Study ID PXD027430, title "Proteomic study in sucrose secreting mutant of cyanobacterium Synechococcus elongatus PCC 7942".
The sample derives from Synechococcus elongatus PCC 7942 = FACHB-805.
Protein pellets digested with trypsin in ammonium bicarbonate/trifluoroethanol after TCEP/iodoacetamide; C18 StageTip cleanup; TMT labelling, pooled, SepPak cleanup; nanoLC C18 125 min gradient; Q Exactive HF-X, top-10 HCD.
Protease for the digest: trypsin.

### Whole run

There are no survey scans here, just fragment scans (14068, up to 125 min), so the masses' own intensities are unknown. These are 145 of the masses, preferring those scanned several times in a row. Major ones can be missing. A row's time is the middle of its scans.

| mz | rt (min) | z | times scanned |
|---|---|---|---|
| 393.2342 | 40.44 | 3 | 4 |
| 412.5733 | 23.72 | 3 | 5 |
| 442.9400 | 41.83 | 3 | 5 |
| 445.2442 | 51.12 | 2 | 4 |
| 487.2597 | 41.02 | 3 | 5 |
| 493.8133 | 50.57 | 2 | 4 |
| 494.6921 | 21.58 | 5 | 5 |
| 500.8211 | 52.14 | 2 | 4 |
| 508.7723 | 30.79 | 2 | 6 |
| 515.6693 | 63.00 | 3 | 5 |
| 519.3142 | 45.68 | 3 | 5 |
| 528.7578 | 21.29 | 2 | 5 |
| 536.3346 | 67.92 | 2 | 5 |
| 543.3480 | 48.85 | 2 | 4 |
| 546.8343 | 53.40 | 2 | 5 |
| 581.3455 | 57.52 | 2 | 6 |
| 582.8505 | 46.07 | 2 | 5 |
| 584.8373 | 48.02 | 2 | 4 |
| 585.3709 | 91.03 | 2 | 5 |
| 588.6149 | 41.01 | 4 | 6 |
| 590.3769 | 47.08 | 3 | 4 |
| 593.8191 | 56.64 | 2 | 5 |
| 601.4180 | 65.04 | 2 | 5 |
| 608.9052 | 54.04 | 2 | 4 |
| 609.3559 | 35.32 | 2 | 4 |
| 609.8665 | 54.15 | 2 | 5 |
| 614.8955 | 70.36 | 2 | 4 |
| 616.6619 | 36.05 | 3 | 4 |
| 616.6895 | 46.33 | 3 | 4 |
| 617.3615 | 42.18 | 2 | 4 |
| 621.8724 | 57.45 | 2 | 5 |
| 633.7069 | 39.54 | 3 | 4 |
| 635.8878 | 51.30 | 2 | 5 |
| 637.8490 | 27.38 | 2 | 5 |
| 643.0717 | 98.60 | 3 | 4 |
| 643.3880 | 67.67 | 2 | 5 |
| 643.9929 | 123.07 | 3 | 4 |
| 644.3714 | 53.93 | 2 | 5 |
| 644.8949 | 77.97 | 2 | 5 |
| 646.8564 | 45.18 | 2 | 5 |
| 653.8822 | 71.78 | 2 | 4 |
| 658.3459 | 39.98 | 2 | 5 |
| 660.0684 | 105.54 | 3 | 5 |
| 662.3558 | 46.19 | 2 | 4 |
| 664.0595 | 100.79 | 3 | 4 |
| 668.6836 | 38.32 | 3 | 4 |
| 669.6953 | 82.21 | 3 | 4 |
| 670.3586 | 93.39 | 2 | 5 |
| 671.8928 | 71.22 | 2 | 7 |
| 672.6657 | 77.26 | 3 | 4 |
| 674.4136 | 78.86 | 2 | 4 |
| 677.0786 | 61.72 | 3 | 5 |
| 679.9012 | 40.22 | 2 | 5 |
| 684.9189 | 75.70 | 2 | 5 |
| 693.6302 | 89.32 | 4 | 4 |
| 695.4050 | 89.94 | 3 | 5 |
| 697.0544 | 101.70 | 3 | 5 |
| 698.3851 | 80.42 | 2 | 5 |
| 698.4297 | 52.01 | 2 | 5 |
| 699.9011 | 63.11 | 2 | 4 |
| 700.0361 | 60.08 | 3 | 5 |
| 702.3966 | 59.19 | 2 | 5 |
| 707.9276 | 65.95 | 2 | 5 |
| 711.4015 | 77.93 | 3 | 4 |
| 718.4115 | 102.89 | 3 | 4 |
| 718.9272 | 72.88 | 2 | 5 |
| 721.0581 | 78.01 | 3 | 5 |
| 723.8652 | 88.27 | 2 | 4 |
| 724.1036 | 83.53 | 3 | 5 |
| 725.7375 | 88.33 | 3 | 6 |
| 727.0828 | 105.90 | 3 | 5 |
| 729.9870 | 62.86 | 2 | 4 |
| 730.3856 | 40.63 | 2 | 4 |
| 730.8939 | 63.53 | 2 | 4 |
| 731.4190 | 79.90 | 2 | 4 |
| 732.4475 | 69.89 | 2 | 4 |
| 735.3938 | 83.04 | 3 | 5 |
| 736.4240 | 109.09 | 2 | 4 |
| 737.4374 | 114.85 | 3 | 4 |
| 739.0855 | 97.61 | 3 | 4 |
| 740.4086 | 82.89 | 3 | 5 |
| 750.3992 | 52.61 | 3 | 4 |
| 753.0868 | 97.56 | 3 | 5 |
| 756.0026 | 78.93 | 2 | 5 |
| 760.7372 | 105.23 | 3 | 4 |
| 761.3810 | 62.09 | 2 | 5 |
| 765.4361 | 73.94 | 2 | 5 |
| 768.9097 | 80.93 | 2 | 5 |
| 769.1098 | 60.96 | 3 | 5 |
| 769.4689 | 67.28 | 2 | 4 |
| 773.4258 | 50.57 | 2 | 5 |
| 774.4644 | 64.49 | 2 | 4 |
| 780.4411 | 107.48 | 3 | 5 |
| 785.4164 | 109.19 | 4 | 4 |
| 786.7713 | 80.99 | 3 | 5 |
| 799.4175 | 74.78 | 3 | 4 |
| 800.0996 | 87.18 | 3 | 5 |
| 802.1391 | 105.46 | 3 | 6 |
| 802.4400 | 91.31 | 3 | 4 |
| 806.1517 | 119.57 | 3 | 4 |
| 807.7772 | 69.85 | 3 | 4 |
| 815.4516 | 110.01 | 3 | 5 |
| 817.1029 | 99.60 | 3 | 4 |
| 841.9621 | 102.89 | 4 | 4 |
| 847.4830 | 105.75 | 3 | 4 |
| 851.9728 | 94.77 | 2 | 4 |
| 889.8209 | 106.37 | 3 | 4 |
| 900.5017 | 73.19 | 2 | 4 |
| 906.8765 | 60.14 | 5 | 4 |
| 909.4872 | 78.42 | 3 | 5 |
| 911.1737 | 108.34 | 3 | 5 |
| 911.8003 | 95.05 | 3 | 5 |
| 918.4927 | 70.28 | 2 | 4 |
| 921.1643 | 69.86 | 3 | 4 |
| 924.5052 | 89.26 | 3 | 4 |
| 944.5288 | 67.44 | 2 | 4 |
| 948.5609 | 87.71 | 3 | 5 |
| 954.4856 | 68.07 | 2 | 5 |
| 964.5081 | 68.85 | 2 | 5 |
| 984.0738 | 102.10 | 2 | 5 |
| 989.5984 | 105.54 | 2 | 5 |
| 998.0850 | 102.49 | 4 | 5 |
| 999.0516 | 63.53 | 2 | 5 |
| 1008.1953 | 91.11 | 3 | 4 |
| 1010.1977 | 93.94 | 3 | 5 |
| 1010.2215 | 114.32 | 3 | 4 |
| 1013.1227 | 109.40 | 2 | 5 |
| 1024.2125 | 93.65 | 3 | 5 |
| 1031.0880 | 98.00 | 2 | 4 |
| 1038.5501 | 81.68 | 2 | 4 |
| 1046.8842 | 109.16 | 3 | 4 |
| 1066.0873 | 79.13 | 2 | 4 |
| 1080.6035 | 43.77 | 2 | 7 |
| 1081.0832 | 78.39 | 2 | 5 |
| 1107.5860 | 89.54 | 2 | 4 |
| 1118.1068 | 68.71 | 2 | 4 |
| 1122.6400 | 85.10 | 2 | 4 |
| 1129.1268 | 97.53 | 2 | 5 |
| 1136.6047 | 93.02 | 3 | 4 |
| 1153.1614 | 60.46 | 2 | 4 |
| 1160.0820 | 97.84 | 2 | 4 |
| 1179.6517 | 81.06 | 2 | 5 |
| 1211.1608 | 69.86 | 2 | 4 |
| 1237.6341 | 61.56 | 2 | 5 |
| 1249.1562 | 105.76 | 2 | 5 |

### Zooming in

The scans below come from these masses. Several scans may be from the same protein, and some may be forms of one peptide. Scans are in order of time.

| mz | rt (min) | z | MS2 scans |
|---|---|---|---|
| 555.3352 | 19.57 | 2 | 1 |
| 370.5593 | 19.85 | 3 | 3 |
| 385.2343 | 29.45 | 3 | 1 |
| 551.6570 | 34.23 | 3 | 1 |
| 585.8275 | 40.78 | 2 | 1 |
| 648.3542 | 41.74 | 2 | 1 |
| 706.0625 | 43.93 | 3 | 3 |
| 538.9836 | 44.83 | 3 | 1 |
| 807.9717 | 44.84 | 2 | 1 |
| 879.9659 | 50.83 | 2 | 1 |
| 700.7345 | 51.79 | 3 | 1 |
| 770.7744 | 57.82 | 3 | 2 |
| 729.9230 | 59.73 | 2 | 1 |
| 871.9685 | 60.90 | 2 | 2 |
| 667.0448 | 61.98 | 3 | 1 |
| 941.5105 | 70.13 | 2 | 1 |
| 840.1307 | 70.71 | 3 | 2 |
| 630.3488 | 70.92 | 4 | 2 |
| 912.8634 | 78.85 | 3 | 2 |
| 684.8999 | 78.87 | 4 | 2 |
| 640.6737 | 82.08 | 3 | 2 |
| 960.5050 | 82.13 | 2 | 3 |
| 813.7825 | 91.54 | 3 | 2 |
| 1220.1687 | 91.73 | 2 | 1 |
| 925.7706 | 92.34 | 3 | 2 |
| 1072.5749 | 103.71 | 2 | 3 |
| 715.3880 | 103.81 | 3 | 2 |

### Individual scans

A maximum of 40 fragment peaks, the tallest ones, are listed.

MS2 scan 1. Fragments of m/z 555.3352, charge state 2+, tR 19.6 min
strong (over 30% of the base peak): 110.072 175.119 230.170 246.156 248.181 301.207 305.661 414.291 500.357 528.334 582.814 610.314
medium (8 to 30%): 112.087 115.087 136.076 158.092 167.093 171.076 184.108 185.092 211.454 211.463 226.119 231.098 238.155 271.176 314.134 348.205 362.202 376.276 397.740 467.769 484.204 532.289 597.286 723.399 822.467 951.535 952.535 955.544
Top candidate: (+229.16)-GHADIVIR (98%)
From: Phosphoribulokinase (Synpcc7942_0977, Q31PL2)
Peak annotations: 175.119 is y1, 500.357 is y4, 610.314 is b4, 305.661 is b4++, 723.399 is b5, 362.202 is b5++, 822.467 is b6, 158.092 is y1-NH3, 271.176 is y2-NH3, 110.072 is imm H, 112.087 is imm R-NH3, 230.170 is tag ion

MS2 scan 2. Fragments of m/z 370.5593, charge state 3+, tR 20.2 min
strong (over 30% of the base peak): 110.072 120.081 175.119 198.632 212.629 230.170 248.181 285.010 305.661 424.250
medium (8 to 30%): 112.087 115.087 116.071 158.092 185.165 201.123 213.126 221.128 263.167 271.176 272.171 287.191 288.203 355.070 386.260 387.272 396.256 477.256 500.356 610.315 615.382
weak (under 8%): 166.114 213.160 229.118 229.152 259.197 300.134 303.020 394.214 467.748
Same neutral mass as scan 1, in a different charge state. Recurring here: scan 1's b4, b4++, y1 and y4.
Top candidate: (+229.16)-GHADIVIR (99%)
From: Phosphoribulokinase (Synpcc7942_0977, Q31PL2)
Peak annotations: 175.119 is y1, 288.203 is y2, 387.272 is y3, 500.356 is y4, 615.382 is y5, 287.191 is b1, 424.250 is b2, 212.629 is b2++, 610.315 is b4, 305.661 is b4++, 158.092 is y1-NH3, 271.176 is y2-NH3, 259.197 is a1, 396.256 is a2, 185.165 is internal IV-CO, 201.123 is internal DI-CO, 213.160 is internal IV, 229.118 is internal DI, 110.072 is imm H, 112.087 is imm R-NH3, 230.170 is tag ion

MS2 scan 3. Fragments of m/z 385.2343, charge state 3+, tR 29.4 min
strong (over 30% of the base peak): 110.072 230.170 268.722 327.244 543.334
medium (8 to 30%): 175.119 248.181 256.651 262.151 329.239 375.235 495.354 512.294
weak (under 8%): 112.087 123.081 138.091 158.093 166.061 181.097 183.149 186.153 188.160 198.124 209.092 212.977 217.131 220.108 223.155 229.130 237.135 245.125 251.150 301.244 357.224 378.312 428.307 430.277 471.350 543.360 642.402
Top candidate: (+229.16)-VVDVHISR (99%)
From: Probable transcriptional regulator ycf27 (Synpcc7942_1453, Q31N86)
Peak annotations: 175.119 is y1, 262.151 is y2, 375.235 is y3, 512.294 is y4, 256.651 is y4++, 329.239 is b1, 428.307 is b2, 543.334 is b3, 642.402 is b4, 158.093 is y1-NH3, 245.125 is y2-NH3, 357.224 is y3-H2O, 301.244 is a1, 223.155 is internal HI-CO, 237.135 is internal VH, 251.150 is internal HI, 110.072 is imm H, 112.087 is imm R-NH3, 230.170 is tag ion

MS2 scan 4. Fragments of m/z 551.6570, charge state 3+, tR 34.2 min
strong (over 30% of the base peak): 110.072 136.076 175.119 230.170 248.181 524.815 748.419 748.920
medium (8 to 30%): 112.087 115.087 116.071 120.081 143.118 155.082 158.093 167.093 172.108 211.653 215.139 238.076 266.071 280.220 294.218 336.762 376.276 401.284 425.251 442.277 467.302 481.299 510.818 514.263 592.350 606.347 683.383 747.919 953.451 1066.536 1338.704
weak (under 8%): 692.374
Top candidate: (+229.16)-K(+229.16)LTC(+57.02)SYPGIR (99%)
From: Phosphoribulokinase (Synpcc7942_0977, Q31PL2)
Peak annotations: 175.119 is y1, 442.277 is y4, 692.374 is y6, 953.451 is y8, 1066.536 is y9, 294.218 is b1++, 401.284 is b3++, 481.299 is b4++, 524.815 is b5++, 606.347 is b6++, 683.383 is b8++, 158.093 is y1-NH3, 425.251 is y4-NH3, 112.087 is imm R-NH3, 136.076 is imm Y, 230.170 is tag ion

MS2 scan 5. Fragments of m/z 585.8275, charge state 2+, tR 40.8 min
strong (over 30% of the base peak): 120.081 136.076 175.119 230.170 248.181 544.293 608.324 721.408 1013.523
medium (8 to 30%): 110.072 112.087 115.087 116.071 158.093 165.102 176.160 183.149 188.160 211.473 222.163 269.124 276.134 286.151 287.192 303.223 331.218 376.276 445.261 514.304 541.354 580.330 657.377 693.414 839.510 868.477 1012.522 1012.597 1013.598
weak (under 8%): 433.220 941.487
Top candidate: (+229.16)-GTGYLFQR (99%)
From: Probable transcriptional regulator ycf27 (Synpcc7942_1453, Q31N86)
Peak annotations: 175.119 is y1, 287.192 is b1, 445.261 is b3, 608.324 is b4, 721.408 is b5, 868.477 is b6, 158.093 is y1-NH3, 286.151 is y2-NH3, 433.220 is y3-NH3, 580.330 is a4, 693.414 is a5, 276.134 is internal FQ, 112.087 is imm R-NH3, 120.081 is imm F, 136.076 is imm Y, 230.170 is tag ion

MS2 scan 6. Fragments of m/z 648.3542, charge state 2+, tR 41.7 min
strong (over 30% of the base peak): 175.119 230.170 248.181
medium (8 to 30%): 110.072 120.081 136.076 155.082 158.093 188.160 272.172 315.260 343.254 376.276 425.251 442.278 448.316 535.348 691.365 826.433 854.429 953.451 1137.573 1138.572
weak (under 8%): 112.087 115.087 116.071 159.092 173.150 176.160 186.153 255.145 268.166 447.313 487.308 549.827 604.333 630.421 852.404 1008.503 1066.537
Relative to scan 4, this peptide measures about 357.26 Da lighter. Shared peaks include that scan's y1, y4 and y8.
Top candidate: (+229.16)-LTC(+57.02)SYPGIR (99%)
From: Phosphoribulokinase (Synpcc7942_0977, Q31PL2)
Peak annotations: 175.119 is y1, 442.278 is y4, 852.404 is y7, 953.451 is y8, 343.254 is b1, 604.333 is b3, 691.365 is b4, 854.429 is b5, 1008.503 is b7, 158.093 is y1-NH3, 425.251 is y4-NH3, 315.260 is a1, 826.433 is a5, 268.166 is internal PGI, 112.087 is imm R-NH3, 136.076 is imm Y, 230.170 is tag ion

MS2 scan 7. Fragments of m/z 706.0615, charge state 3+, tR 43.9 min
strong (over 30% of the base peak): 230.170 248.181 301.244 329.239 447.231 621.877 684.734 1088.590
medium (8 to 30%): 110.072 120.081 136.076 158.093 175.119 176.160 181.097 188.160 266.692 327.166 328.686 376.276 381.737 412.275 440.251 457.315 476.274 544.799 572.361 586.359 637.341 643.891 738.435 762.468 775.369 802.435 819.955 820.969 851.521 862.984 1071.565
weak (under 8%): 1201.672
Top candidate: (+229.16)-VM(+15.99)PTQLIPNDTERK(+229.16) (90%)
From: Phosphoribulokinase (Synpcc7942_0977, Q31PL2)
Peak annotations: 376.276 is y1, 266.692 is y2++, 762.468 is y4, 381.737 is y4++, 1088.590 is y7, 544.799 is y7++, 1201.672 is y8, 820.969 is y12++, 329.239 is b1, 476.274 is b2, 802.435 is b5, 1071.565 is y7-NH3, 412.275 is b2-CH4SO, 738.435 is b5-CH4SO, 851.521 is b6-CH4SO, 301.244 is a1, 684.734 is parent-CH4SO+++, 327.166 is internal PTQ, 440.251 is internal PTQL, 230.170 is tag ion

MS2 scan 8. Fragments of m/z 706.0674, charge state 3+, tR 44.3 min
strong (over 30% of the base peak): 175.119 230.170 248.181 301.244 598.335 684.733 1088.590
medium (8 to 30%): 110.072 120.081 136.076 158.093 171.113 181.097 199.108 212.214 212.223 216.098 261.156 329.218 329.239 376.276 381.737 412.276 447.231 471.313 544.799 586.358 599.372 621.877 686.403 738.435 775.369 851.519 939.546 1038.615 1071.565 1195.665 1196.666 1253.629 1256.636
Same precursor as scan 7 and at about the same time. Recurring here: scan 7's b1, y1, y4++, y7 and y7++.
Top candidate: (+229.16)-VM(+15.99)PTQLIPNDTERK(+229.16) (90%)
From: Phosphoribulokinase (Synpcc7942_0977, Q31PL2)
Peak annotations: 376.276 is y1, 381.737 is y4++, 1088.590 is y7, 544.799 is y7++, 329.239 is b1, 1071.565 is y7-NH3, 412.276 is b2-CH4SO, 738.435 is b5-CH4SO, 851.519 is b6-CH4SO, 301.244 is a1, 684.733 is parent-CH4SO+++, 230.170 is tag ion

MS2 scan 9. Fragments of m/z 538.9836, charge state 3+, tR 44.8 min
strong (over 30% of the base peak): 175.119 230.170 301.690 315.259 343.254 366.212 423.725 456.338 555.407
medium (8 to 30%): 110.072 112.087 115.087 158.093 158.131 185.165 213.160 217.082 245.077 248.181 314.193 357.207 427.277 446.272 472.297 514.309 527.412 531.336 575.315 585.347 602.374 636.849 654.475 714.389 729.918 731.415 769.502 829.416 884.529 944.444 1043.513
Top candidate: (+229.16)-ILVVDDEASIRR (99%)
From: Probable transcriptional regulator ycf27 (Synpcc7942_1453, Q31N86)
Peak annotations: 175.119 is y1, 531.336 is y4, 602.374 is y5, 301.690 is y5++, 731.415 is y6, 366.212 is y6++, 423.725 is y7++, 636.849 is y11++, 343.254 is b1, 456.338 is b2, 555.407 is b3, 654.475 is b4, 769.502 is b5, 884.529 is b6, 158.093 is y1-NH3, 314.193 is y2-NH3, 427.277 is y3-NH3, 514.309 is y4-NH3, 585.347 is y5-NH3, 714.389 is y6-NH3, 357.207 is y6-H2O++, 829.416 is y7-NH3, 944.444 is y8-NH3, 1043.513 is y9-NH3, 315.259 is a1, 527.412 is a3, 185.165 is internal LV-CO, 213.160 is internal LV, 217.082 is internal DE-CO, 245.077 is internal DE, 112.087 is imm R-NH3, 230.170 is tag ion

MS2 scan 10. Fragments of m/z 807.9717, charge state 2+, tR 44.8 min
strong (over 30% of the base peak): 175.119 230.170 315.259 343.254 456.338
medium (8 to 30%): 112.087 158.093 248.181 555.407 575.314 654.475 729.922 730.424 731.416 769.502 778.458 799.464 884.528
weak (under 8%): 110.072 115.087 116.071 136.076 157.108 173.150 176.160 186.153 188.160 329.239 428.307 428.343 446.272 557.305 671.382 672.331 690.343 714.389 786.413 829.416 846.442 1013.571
Same neutral mass as scan 9, in a different charge state and at about the same time. Shared peaks include that scan's b1, b2, b3, b4, b5, b6, y1 and y6.
Top candidate: (+229.16)-ILVVDDEASIRR (99%)
From: Probable transcriptional regulator ycf27 (Synpcc7942_1453, Q31N86)
Peak annotations: 175.119 is y1, 731.416 is y6, 846.442 is y7, 343.254 is b1, 456.338 is b2, 555.407 is b3, 654.475 is b4, 769.502 is b5, 884.528 is b6, 1013.571 is b7, 157.108 is y1-H2O, 158.093 is y1-NH3, 714.389 is y6-NH3, 829.416 is y7-NH3, 315.259 is a1, 428.343 is a2, 799.464 is parent-NH3++, 112.087 is imm R-NH3, 230.170 is tag ion

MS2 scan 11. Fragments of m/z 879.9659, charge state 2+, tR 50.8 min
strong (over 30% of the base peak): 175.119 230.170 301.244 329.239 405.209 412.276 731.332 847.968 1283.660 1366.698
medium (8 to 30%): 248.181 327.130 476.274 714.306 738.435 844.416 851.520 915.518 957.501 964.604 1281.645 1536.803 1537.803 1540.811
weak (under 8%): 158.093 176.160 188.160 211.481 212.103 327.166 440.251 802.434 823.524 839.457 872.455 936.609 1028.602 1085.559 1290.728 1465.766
Against scan 7, the neutral mass is about 357.25 Da lighter. Shared peaks include scan 7's b1, b2 and b5. Shifted by that mass: that scan's y7 to 731.332 (y6 here), y8 to 844.416 (y7 here).
Top candidate: (+229.16)-VM(+15.99)PTQLIPNDTER (99%)
From: Phosphoribulokinase (Synpcc7942_0977, Q31PL2)
Peak annotations: 175.119 is y1, 405.209 is y3, 731.332 is y6, 844.416 is y7, 957.501 is y8, 1085.559 is y9, 1283.660 is y11, 329.239 is b1, 476.274 is b2, 802.434 is b5, 915.518 is b6, 1028.602 is b7, 158.093 is y1-NH3, 714.306 is y6-NH3, 1366.698 is y12-CH4SO, 412.276 is b2-CH4SO, 738.435 is b5-CH4SO, 851.520 is b6-CH4SO, 964.604 is b7-CH4SO, 1290.728 is b10-CH4SO, 301.244 is a1, 847.968 is parent-CH4SO++, 212.103 is internal PN, 327.130 is internal PND, 327.166 is internal PTQ, 440.251 is internal PTQL, 230.170 is tag ion

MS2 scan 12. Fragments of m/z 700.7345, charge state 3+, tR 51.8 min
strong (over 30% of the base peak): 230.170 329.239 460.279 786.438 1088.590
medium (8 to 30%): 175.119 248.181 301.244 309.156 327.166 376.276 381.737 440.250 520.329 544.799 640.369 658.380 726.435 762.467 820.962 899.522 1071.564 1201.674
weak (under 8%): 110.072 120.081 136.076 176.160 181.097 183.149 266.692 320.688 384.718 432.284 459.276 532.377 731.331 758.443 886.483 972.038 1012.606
Relative to scan 7, this peptide measures about 15.98 Da lighter. Shared peaks include scan 7's y1, y2++, y4, y4++, y7, y7++, y8 and y12++. Shifted by that mass: scan 7's b5 to 786.438.
Top candidate: (+229.16)-VMPTQLIPNDTERK(+229.16) (99%)
From: Phosphoribulokinase (Synpcc7942_0977, Q31PL2)
Peak annotations: 376.276 is y1, 532.377 is y2, 266.692 is y2++, 762.467 is y4, 381.737 is y4++, 1088.590 is y7, 544.799 is y7++, 1201.674 is y8, 820.962 is y12++, 886.483 is y13++, 329.239 is b1, 460.279 is b2, 658.380 is b4, 786.438 is b5, 899.522 is b6, 1012.606 is b7, 1071.564 is y7-NH3, 640.369 is b4-H2O, 301.244 is a1, 432.284 is a2, 758.443 is a5, 309.156 is internal PTQ-H2O, 327.166 is internal PTQ, 440.250 is internal PTQL, 230.170 is tag ion

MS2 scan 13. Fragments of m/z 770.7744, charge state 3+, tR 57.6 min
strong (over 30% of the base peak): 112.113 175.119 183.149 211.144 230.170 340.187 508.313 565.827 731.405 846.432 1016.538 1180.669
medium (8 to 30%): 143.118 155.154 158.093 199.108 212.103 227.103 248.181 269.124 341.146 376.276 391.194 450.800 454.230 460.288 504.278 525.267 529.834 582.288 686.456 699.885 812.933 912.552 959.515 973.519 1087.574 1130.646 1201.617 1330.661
Top candidate: (+229.16)-AK(+229.16)LEDDPGNPELILTAR (90%)
From: Probable transcriptional regulator ycf27 (Synpcc7942_1453, Q31N86)
Peak annotations: 175.119 is y1, 460.288 is y4, 686.456 is y6, 912.552 is y8, 1180.669 is y11, 450.800 is b4++, 508.313 is b5++, 1130.646 is b6, 565.827 is b6++, 699.885 is b9++, 812.933 is b11++, 158.093 is y1-NH3, 269.124 is internal PGN, 340.187 is internal PEL, 341.146 is internal NPE, 454.230 is internal NPEL, 230.170 is tag ion

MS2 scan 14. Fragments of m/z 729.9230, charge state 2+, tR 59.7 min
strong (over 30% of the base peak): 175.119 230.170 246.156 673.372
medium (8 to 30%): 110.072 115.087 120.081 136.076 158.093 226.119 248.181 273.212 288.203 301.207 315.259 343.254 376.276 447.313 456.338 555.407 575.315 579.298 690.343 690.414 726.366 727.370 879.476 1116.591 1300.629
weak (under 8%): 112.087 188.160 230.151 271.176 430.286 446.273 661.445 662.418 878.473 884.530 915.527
Relative to scan 10, this peptide measures about 156.10 Da lighter. Shared peaks include scan 10's b1, b2, b3, b6 and y1. Shifted by that mass: scan 10's y6 to 575.315 (y5 here), y7 to 690.343 (y6 here).
Top candidate: (+229.16)-ILVVDDEASIR (99%)
From: Probable transcriptional regulator ycf27 (Synpcc7942_1453, Q31N86)
Peak annotations: 175.119 is y1, 288.203 is y2, 446.273 is y4, 575.315 is y5, 690.343 is y6, 1116.591 is y10, 343.254 is b1, 456.338 is b2, 555.407 is b3, 884.530 is b6, 158.093 is y1-NH3, 271.176 is y2-NH3, 315.259 is a1, 112.087 is imm R-NH3, 230.170 is tag ion

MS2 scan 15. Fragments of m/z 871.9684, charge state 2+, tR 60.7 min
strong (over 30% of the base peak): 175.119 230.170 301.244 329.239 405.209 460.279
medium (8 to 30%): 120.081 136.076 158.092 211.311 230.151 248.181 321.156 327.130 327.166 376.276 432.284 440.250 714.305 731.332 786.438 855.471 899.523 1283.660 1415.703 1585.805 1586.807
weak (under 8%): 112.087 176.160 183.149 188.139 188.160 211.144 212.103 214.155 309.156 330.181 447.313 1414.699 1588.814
Against scan 11, the neutral mass is about 16.00 Da lighter. The peaks in common include scan 11's b1, y1, y3, y6 and y11. Shifted by that mass: scan 11's b2 to 460.279, b5 to 786.438, b6 to 899.523.
Top candidate: (+229.16)-VMPTQLIPNDTER (99%)
From: Phosphoribulokinase (Synpcc7942_0977, Q31PL2)
Peak annotations: 175.119 is y1, 405.209 is y3, 731.332 is y6, 1283.660 is y11, 1414.699 is y12, 329.239 is b1, 460.279 is b2, 786.438 is b5, 899.523 is b6, 158.092 is y1-NH3, 714.305 is y6-NH3, 301.244 is a1, 432.284 is a2, 183.149 is internal IP-CO, 211.144 is internal IP, 212.103 is internal PN, 309.156 is internal PTQ-H2O, 327.130 is internal PND, 327.166 is internal PTQ, 440.250 is internal PTQL, 112.087 is imm R-NH3, 230.170 is tag ion, 1415.703 is y12 isotope

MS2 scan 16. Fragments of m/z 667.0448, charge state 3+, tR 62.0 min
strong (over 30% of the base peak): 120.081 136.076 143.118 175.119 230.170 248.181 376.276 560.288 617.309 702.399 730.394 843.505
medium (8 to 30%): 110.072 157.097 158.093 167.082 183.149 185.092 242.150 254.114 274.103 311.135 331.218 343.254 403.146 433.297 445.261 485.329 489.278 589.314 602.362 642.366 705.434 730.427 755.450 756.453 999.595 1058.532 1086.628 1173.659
Top candidate: (+229.16)-SGANGIPSSGVIQINSIR (99%)
From: Probable transcriptional regulator ycf27 (Synpcc7942_1453, Q31N86)
Peak annotations: 175.119 is y1, 489.278 is y4, 602.362 is y5, 730.427 is y6, 843.505 is y7, 999.595 is y9, 1086.628 is y10, 1173.659 is y11, 445.261 is b3, 158.093 is y1-NH3, 230.170 is tag ion

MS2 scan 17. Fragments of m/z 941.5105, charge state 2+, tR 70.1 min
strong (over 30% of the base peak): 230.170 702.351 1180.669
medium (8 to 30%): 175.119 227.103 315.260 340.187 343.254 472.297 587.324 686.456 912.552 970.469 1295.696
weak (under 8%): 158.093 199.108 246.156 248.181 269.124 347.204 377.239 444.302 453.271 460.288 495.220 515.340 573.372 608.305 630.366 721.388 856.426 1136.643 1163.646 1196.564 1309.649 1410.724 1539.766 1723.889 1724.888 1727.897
Against scan 13, this peptide measures about 428.29 Da lighter. Shared peaks include scan 13's y1, y4, y6, y8 and y11. Moved by the same mass: that scan's b6 to 702.351 (b4 here).
Top candidate: (+229.16)-LEDDPGNPELILTAR (99%)
From: Probable transcriptional regulator ycf27 (Synpcc7942_1453, Q31N86)
Peak annotations: 175.119 is y1, 246.156 is y2, 347.204 is y3, 460.288 is y4, 573.372 is y5, 686.456 is y6, 912.552 is y8, 1180.669 is y11, 1295.696 is y12, 1410.724 is y13, 1539.766 is y14, 343.254 is b1, 472.297 is b2, 587.324 is b3, 702.351 is b4, 856.426 is b6, 970.469 is b7, 1196.564 is b9, 1309.649 is b10, 158.093 is y1-NH3, 1163.646 is y11-NH3, 315.260 is a1, 444.302 is a2, 199.108 is internal PE-CO, 227.103 is internal PE, 269.124 is internal PGN, 340.187 is internal PEL, 453.271 is internal PELI, 495.220 is internal PGNPE, 608.305 is internal PGNPEL, 230.170 is tag ion

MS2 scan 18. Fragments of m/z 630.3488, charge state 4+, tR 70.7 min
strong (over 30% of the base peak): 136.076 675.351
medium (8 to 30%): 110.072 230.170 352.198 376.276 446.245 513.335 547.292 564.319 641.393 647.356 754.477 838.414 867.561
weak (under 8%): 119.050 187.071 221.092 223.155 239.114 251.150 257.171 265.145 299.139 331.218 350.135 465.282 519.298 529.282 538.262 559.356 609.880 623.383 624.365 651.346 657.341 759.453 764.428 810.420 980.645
Top candidate: (+229.16)-TDTQYYGELTHLLLQHK(+229.16) (99%)
From: Phosphoribulokinase (Synpcc7942_0977, Q31PL2)
Peak annotations: 376.276 is y1, 513.335 is y2, 257.171 is y2++, 641.393 is y3, 754.477 is y4, 867.561 is y5, 980.645 is y6, 559.356 is y7++, 609.880 is y8++, 759.453 is y11++, 331.218 is b1, 446.245 is b2, 547.292 is b3, 675.351 is b4, 838.414 is b5, 623.383 is y3-H2O, 624.365 is y3-NH3, 529.282 is b3-H2O, 657.341 is b4-H2O, 519.298 is a3, 647.356 is a4, 810.420 is a5, 187.071 is internal GE, 221.092 is internal YG, 223.155 is internal HL-CO, 239.114 is internal TH, 251.150 is internal HL, 350.135 is internal YGE, 352.198 is internal LTH, 465.282 is internal LTHL, 110.072 is imm H, 136.076 is imm Y, 230.170 is tag ion

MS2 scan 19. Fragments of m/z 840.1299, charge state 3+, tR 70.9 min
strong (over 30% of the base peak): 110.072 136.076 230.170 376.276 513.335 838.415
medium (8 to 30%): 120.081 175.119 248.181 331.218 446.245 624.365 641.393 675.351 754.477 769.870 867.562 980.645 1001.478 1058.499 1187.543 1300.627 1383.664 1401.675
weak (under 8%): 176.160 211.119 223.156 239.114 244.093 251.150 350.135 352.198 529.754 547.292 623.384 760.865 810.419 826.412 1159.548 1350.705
Same neutral mass as scan 18, at another charge and at about the same time. The peaks in common include scan 18's b4, b5, y1, y2, y3, y4, y5 and y6.
Top candidate: (+229.16)-TDTQYYGELTHLLLQHK(+229.16) (99%)
From: Phosphoribulokinase (Synpcc7942_0977, Q31PL2)
Peak annotations: 376.276 is y1, 513.335 is y2, 641.393 is y3, 754.477 is y4, 867.562 is y5, 980.645 is y6, 331.218 is b1, 446.245 is b2, 547.292 is b3, 675.351 is b4, 838.415 is b5, 1001.478 is b6, 1058.499 is b7, 1187.543 is b8, 1300.627 is b9, 1401.675 is b10, 769.870 is b11++, 826.412 is b12++, 623.384 is y3-H2O, 624.365 is y3-NH3, 1383.664 is b10-H2O, 760.865 is b11-H2O++, 810.419 is a5, 1159.548 is a8, 211.119 is internal TH-CO, 223.156 is internal HL-CO, 239.114 is internal TH, 251.150 is internal HL, 350.135 is internal YGE, 352.198 is internal LTH, 110.072 is imm H, 136.076 is imm Y, 230.170 is tag ion

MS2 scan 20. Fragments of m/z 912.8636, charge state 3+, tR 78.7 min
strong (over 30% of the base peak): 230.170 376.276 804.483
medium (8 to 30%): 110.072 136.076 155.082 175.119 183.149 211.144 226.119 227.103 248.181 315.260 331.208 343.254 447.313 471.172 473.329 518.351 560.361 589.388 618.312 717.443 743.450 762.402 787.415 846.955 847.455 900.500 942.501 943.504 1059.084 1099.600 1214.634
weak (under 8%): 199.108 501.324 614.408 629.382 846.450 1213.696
Top candidate: (+229.16)-ITGLELGADDYVVK(+229.16)PFSPK(+229.16) (99%)
From: Probable transcriptional regulator ycf27 (Synpcc7942_1453, Q31N86)
Peak annotations: 376.276 is y1, 473.329 is y2, 560.361 is y3, 804.483 is y5, 343.254 is b1, 501.324 is b3, 614.408 is b4, 743.450 is b5, 315.260 is a1, 136.076 is imm Y, 230.170 is tag ion

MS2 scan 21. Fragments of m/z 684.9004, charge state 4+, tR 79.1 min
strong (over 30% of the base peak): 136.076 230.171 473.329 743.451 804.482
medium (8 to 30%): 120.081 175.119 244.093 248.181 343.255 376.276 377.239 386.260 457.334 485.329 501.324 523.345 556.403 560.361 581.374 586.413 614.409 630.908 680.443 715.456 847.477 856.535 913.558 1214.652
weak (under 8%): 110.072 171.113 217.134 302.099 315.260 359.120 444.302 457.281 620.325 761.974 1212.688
Same neutral mass as scan 20, at another charge and at about the same time. Recurring here: scan 20's b1, b3, b4, b5, y1, y2, y3 and y5.
Top candidate: (+229.16)-ITGLELGADDYVVK(+229.16)PFSPK(+229.16) (99%)
From: Probable transcriptional regulator ycf27 (Synpcc7942_1453, Q31N86)
Peak annotations: 376.276 is y1, 473.329 is y2, 560.361 is y3, 804.482 is y5, 581.374 is y6++, 630.908 is y7++, 680.443 is y8++, 761.974 is y9++, 343.255 is b1, 444.302 is b2, 501.324 is b3, 614.409 is b4, 743.451 is b5, 856.535 is b6, 913.558 is b7, 1214.652 is b10, 315.260 is a1, 586.413 is a4, 715.456 is a5, 171.113 is internal GL, 244.093 is internal GAD, 302.099 is internal ADD, 359.120 is internal GADD, 457.334 is internal VK(+229.16), 556.403 is internal VVK(+229.16), 120.081 is imm F, 136.076 is imm Y, 230.171 is tag ion

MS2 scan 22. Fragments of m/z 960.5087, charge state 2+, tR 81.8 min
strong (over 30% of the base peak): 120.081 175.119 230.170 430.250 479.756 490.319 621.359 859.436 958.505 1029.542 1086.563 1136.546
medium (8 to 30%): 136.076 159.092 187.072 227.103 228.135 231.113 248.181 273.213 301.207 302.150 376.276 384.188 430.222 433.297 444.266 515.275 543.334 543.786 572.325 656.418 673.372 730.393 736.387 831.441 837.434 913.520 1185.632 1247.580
Top candidate: (+229.16)-AEILQEVWGYTPER (99%)
From: Probable transcriptional regulator ycf27 (Synpcc7942_1453, Q31N86)
Peak annotations: 175.119 is y1, 1136.546 is y9, 301.207 is b1, 430.250 is b2, 543.334 is b3, 656.418 is b4, 913.520 is b6, 384.188 is y3-NH3, 1247.580 is y10-NH3, 273.213 is a1, 136.076 is imm Y, 159.092 is imm W, 230.170 is tag ion
Probable second peptide in the scan: (+229.16)-VDGATGEVAGVFTAIQPSDTDMGGK(+229.16) (3+, m/z 961.16): 376.276 is y1, 433.297 is y2, 444.266 is b2, 490.319 is y3, 572.325 is b4, 621.359 is y4, 673.372 is b5, 730.393 is b6, 736.387 is y5, 837.434 is y6, 859.436 is b7, 958.505 is b8, 1029.542 is b9, 1086.563 is b10, 1185.632 is b11

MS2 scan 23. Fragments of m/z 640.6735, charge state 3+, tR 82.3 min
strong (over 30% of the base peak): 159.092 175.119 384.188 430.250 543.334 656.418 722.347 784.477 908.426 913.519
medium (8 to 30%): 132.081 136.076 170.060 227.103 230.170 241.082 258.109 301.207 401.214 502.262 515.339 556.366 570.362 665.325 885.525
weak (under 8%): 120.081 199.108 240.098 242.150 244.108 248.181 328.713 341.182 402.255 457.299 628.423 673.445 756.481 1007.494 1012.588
Same neutral mass as scan 22, in a different charge state and at about the same time. Recurring here: scan 22's b1, b2, b3, b4, b6 and y1.
Top candidate: (+229.16)-AEILQEVWGYTPER (99%)
From: Probable transcriptional regulator ycf27 (Synpcc7942_1453, Q31N86)
Peak annotations: 175.119 is y1, 401.214 is y3, 502.262 is y4, 665.325 is y5, 722.347 is y6, 908.426 is y7, 1007.494 is y8, 301.207 is b1, 430.250 is b2, 543.334 is b3, 656.418 is b4, 784.477 is b5, 913.519 is b6, 1012.588 is b7, 384.188 is y3-NH3, 402.255 is a2, 515.339 is a3, 628.423 is a4, 756.481 is a5, 885.525 is a6, 199.108 is internal TP, 227.103 is internal PE, 240.098 is internal QE-H2O, 242.150 is internal LQ, 244.108 is internal WG, 258.109 is internal QE, 136.076 is imm Y, 159.092 is imm W, 230.170 is tag ion

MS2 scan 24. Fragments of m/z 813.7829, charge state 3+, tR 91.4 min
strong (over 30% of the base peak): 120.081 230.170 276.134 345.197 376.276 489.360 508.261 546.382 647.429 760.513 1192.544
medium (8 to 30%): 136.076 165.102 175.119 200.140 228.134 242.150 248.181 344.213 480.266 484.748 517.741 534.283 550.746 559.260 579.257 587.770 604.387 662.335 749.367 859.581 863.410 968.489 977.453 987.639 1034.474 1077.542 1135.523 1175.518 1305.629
Top candidate: (+229.16)-DYPGSNNGTGLFQVLTGLK(+229.16) (99%)
From: Phosphoribulokinase (Synpcc7942_0977, Q31PL2)
Peak annotations: 376.276 is y1, 489.360 is y2, 546.382 is y3, 647.429 is y4, 760.513 is y5, 859.581 is y6, 987.639 is y7, 345.197 is b1, 508.261 is b2, 662.335 is b4, 749.367 is b5, 863.410 is b6, 977.453 is b7, 1034.474 is b8, 1135.523 is b9, 1192.544 is b10, 1305.629 is b11, 1175.518 is b10-NH3, 480.266 is a2, 200.140 is internal QV-CO, 228.134 is internal QV, 276.134 is internal FQ, 120.081 is imm F, 136.076 is imm Y, 230.170 is tag ion

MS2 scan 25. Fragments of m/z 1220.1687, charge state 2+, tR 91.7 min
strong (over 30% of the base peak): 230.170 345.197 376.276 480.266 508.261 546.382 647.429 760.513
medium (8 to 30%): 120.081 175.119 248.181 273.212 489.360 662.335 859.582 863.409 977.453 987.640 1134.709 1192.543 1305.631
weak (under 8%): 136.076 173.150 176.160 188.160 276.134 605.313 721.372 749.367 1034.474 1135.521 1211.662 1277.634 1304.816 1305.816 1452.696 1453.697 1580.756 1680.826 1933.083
The same neutral mass as scan 24, in a different charge state and at about the same time. Shared peaks include scan 24's b11, y1, y2, y3, y4, y5, y6 and y7.
Top candidate: (+229.16)-DYPGSNNGTGLFQVLTGLK(+229.16) (99%)
From: Phosphoribulokinase (Synpcc7942_0977, Q31PL2)
Peak annotations: 376.276 is y1, 489.360 is y2, 546.382 is y3, 647.429 is y4, 760.513 is y5, 859.582 is y6, 987.640 is y7, 1134.709 is y8, 1304.816 is y10, 345.197 is b1, 508.261 is b2, 605.313 is b3, 662.335 is b4, 749.367 is b5, 863.409 is b6, 977.453 is b7, 1034.474 is b8, 1135.521 is b9, 1192.543 is b10, 1305.631 is b11, 1452.696 is b12, 1580.756 is b13, 480.266 is a2, 721.372 is a5, 1277.634 is a11, 1211.662 is parent-NH3++, 276.134 is internal FQ, 120.081 is imm F, 136.076 is imm Y, 230.170 is tag ion, 1305.816 is y10 isotope, 1453.697 is b12 isotope

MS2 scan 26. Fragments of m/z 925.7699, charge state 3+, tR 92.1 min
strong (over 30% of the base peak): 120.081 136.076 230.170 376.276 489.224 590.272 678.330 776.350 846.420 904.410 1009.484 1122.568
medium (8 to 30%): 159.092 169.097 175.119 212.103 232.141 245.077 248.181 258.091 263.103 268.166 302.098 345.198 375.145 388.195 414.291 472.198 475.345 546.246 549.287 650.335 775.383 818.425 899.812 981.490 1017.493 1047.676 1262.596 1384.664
Top candidate: (+229.16)-DGFEPAYLFDEGSTIQWTPC(+57.02)GR (99%)
From: Phosphoribulokinase (Synpcc7942_0977, Q31PL2)
Peak annotations: 175.119 is y1, 232.141 is y2, 489.224 is y4, 590.272 is y5, 776.350 is y6, 904.410 is y7, 1017.493 is y8, 1262.596 is y11, 345.198 is b1, 549.287 is b3, 678.330 is b4, 775.383 is b5, 846.420 is b6, 1009.484 is b7, 1122.568 is b8, 1384.664 is b10, 375.145 is y3-NH3, 472.198 is y4-NH3, 650.335 is a4, 818.425 is a6, 981.490 is a7, 169.097 is internal PA, 245.077 is internal DE, 258.091 is internal PC(+57.02), 263.103 is internal FD, 302.098 is internal DEG, 120.081 is imm F, 136.076 is imm Y, 159.092 is imm W, 230.170 is tag ion

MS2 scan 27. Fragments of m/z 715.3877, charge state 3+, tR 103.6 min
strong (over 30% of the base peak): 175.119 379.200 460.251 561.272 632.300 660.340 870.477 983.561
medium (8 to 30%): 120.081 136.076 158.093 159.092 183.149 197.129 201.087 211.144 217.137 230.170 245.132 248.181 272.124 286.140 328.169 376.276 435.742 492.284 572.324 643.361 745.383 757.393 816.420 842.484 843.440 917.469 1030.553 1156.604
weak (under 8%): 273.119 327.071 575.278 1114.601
Top candidate: (+229.16)-ESDVPIIMLTALGDVADR (99%)
From: Probable transcriptional regulator ycf27 (Synpcc7942_1453, Q31N86)
Peak annotations: 175.119 is y1, 460.251 is y4, 575.278 is y5, 632.300 is y6, 745.383 is y7, 816.420 is y8, 917.469 is y9, 1030.553 is y10, 561.272 is b3, 660.340 is b4, 757.393 is b5, 870.477 is b6, 983.561 is b7, 1114.601 is b8, 158.093 is y1-NH3, 273.119 is y2-NH3, 842.484 is a6, 183.149 is internal PI-CO, 197.129 is internal VP, 211.144 is internal PI, 217.137 is internal IM-CO, 245.132 is internal IM, 272.124 is internal GDV, 286.140 is internal LGD, 230.170 is tag ion

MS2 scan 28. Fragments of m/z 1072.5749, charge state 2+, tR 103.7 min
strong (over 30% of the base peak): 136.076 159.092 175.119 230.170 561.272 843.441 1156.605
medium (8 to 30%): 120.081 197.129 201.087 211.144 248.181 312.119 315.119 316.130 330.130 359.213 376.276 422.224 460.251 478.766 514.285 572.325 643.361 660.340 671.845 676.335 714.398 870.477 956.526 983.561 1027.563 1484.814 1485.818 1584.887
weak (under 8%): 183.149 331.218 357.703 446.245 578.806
Same neutral mass as scan 27, in a different charge state and at about the same time. Recurring here: that scan's b3, b4, b6, b7, y1 and y4.
Top candidate: (+229.16)-ESDVPIIMLTALGDVADR (90%)
From: Probable transcriptional regulator ycf27 (Synpcc7942_1453, Q31N86)
Peak annotations: 175.119 is y1, 460.251 is y4, 1484.814 is y14, 359.213 is b1, 446.245 is b2, 561.272 is b3, 660.340 is b4, 870.477 is b6, 983.561 is b7, 331.218 is a1, 230.170 is tag ion, 1485.818 is y14 isotope

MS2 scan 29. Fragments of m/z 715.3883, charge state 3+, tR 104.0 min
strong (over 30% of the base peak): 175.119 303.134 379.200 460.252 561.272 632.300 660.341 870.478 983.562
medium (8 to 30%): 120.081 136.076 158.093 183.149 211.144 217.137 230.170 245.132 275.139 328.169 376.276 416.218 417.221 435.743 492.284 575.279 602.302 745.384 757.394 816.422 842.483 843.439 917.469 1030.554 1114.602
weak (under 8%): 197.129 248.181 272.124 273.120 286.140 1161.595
The same precursor as scan 27 and at about the same time. Shared peaks include that scan's y1, y4, y5, y6, y7, y8, y9 and y10.
Top candidate: (+229.16)-ESDVPIIMLTALGDVADR (99%)
From: Probable transcriptional regulator ycf27 (Synpcc7942_1453, Q31N86)
Peak annotations: 175.119 is y1, 460.252 is y4, 575.279 is y5, 632.300 is y6, 745.384 is y7, 816.422 is y8, 917.469 is y9, 1030.554 is y10, 1161.595 is y11, 561.272 is b3, 660.341 is b4, 757.394 is b5, 870.478 is b6, 983.562 is b7, 1114.602 is b8, 158.093 is y1-NH3, 273.120 is y2-NH3, 842.483 is a6, 183.149 is internal PI-CO, 197.129 is internal VP, 211.144 is internal PI, 217.137 is internal IM-CO, 245.132 is internal IM, 272.124 is internal GDV, 286.140 is internal LGD, 230.170 is tag ion

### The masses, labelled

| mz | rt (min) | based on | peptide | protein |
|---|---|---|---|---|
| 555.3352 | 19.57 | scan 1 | (+229.16)-GHADIVIR | Phosphoribulokinase (Q31PL2) |
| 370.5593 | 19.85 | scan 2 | (+229.16)-GHADIVIR | Phosphoribulokinase (Q31PL2) |
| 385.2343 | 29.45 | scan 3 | (+229.16)-VVDVHISR | Probable transcriptional regulator ycf27 (Q31N86) |
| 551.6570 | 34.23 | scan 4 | (+229.16)-K(+229.16)LTC(+57.02)SYPGIR | Phosphoribulokinase (Q31PL2) |
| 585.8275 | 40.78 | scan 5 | (+229.16)-GTGYLFQR | Probable transcriptional regulator ycf27 (Q31N86) |
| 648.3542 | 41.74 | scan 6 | (+229.16)-LTC(+57.02)SYPGIR | Phosphoribulokinase (Q31PL2) |
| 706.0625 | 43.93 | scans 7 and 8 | (+229.16)-VM(+15.99)PTQLIPNDTERK(+229.16) | Phosphoribulokinase (Q31PL2) |
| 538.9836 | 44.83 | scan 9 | (+229.16)-ILVVDDEASIRR | Probable transcriptional regulator ycf27 (Q31N86) |
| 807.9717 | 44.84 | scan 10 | (+229.16)-ILVVDDEASIRR | Probable transcriptional regulator ycf27 (Q31N86) |
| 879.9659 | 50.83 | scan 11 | (+229.16)-VM(+15.99)PTQLIPNDTER | Phosphoribulokinase (Q31PL2) |
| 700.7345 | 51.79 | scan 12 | (+229.16)-VMPTQLIPNDTERK(+229.16) | Phosphoribulokinase (Q31PL2) |
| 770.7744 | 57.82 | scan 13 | (+229.16)-AK(+229.16)LEDDPGNPELILTAR | Probable transcriptional regulator ycf27 (Q31N86) |
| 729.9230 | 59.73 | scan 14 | (+229.16)-ILVVDDEASIR | Probable transcriptional regulator ycf27 (Q31N86) |
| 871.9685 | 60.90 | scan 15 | (+229.16)-VMPTQLIPNDTER | Phosphoribulokinase (Q31PL2) |
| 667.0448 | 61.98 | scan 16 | (+229.16)-SGANGIPSSGVIQINSIR | Probable transcriptional regulator ycf27 (Q31N86) |
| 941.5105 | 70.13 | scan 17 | (+229.16)-LEDDPGNPELILTAR | Probable transcriptional regulator ycf27 (Q31N86) |
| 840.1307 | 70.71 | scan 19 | (+229.16)-TDTQYYGELTHLLLQHK(+229.16) | Phosphoribulokinase (Q31PL2) |
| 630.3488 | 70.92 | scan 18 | (+229.16)-TDTQYYGELTHLLLQHK(+229.16) | Phosphoribulokinase (Q31PL2) |
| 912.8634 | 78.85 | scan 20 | (+229.16)-ITGLELGADDYVVK(+229.16)PFSPK(+229.16) | Probable transcriptional regulator ycf27 (Q31N86) |
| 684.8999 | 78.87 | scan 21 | (+229.16)-ITGLELGADDYVVK(+229.16)PFSPK(+229.16) | Probable transcriptional regulator ycf27 (Q31N86) |
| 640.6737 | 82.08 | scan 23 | (+229.16)-AEILQEVWGYTPER | Probable transcriptional regulator ycf27 (Q31N86) |
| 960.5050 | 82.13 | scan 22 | (+229.16)-AEILQEVWGYTPER | Probable transcriptional regulator ycf27 (Q31N86) |
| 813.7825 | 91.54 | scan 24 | (+229.16)-DYPGSNNGTGLFQVLTGLK(+229.16) | Phosphoribulokinase (Q31PL2) |
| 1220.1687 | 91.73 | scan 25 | (+229.16)-DYPGSNNGTGLFQVLTGLK(+229.16) | Phosphoribulokinase (Q31PL2) |
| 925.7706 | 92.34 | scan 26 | (+229.16)-DGFEPAYLFDEGSTIQWTPC(+57.02)GR | Phosphoribulokinase (Q31PL2) |
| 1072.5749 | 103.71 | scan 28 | (+229.16)-ESDVPIIMLTALGDVADR | Probable transcriptional regulator ycf27 (Q31N86) |
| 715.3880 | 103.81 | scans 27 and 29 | (+229.16)-ESDVPIIMLTALGDVADR | Probable transcriptional regulator ycf27 (Q31N86) |

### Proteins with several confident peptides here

- Scans 1, 2, 4, 6, 7, 8, 11, 12, 15, 18, 19, 24, 25 and 26: 8 peptides of Phosphoribulokinase (Synpcc7942_0977, Q31PL2). These scans cover residues 176-197, 210-241 and 279-314 of its 333 residues.
- Scans 3, 5, 9, 10, 13, 14, 16, 17, 20, 21, 22, 23, 27, 28 and 29: 10 peptides of Probable transcriptional regulator ycf27 (Synpcc7942_1453, Q31N86). These scans cover residues 8-19, 74-110, 126-143, 182-195, 201-208 and 211-235 of its 244 residues.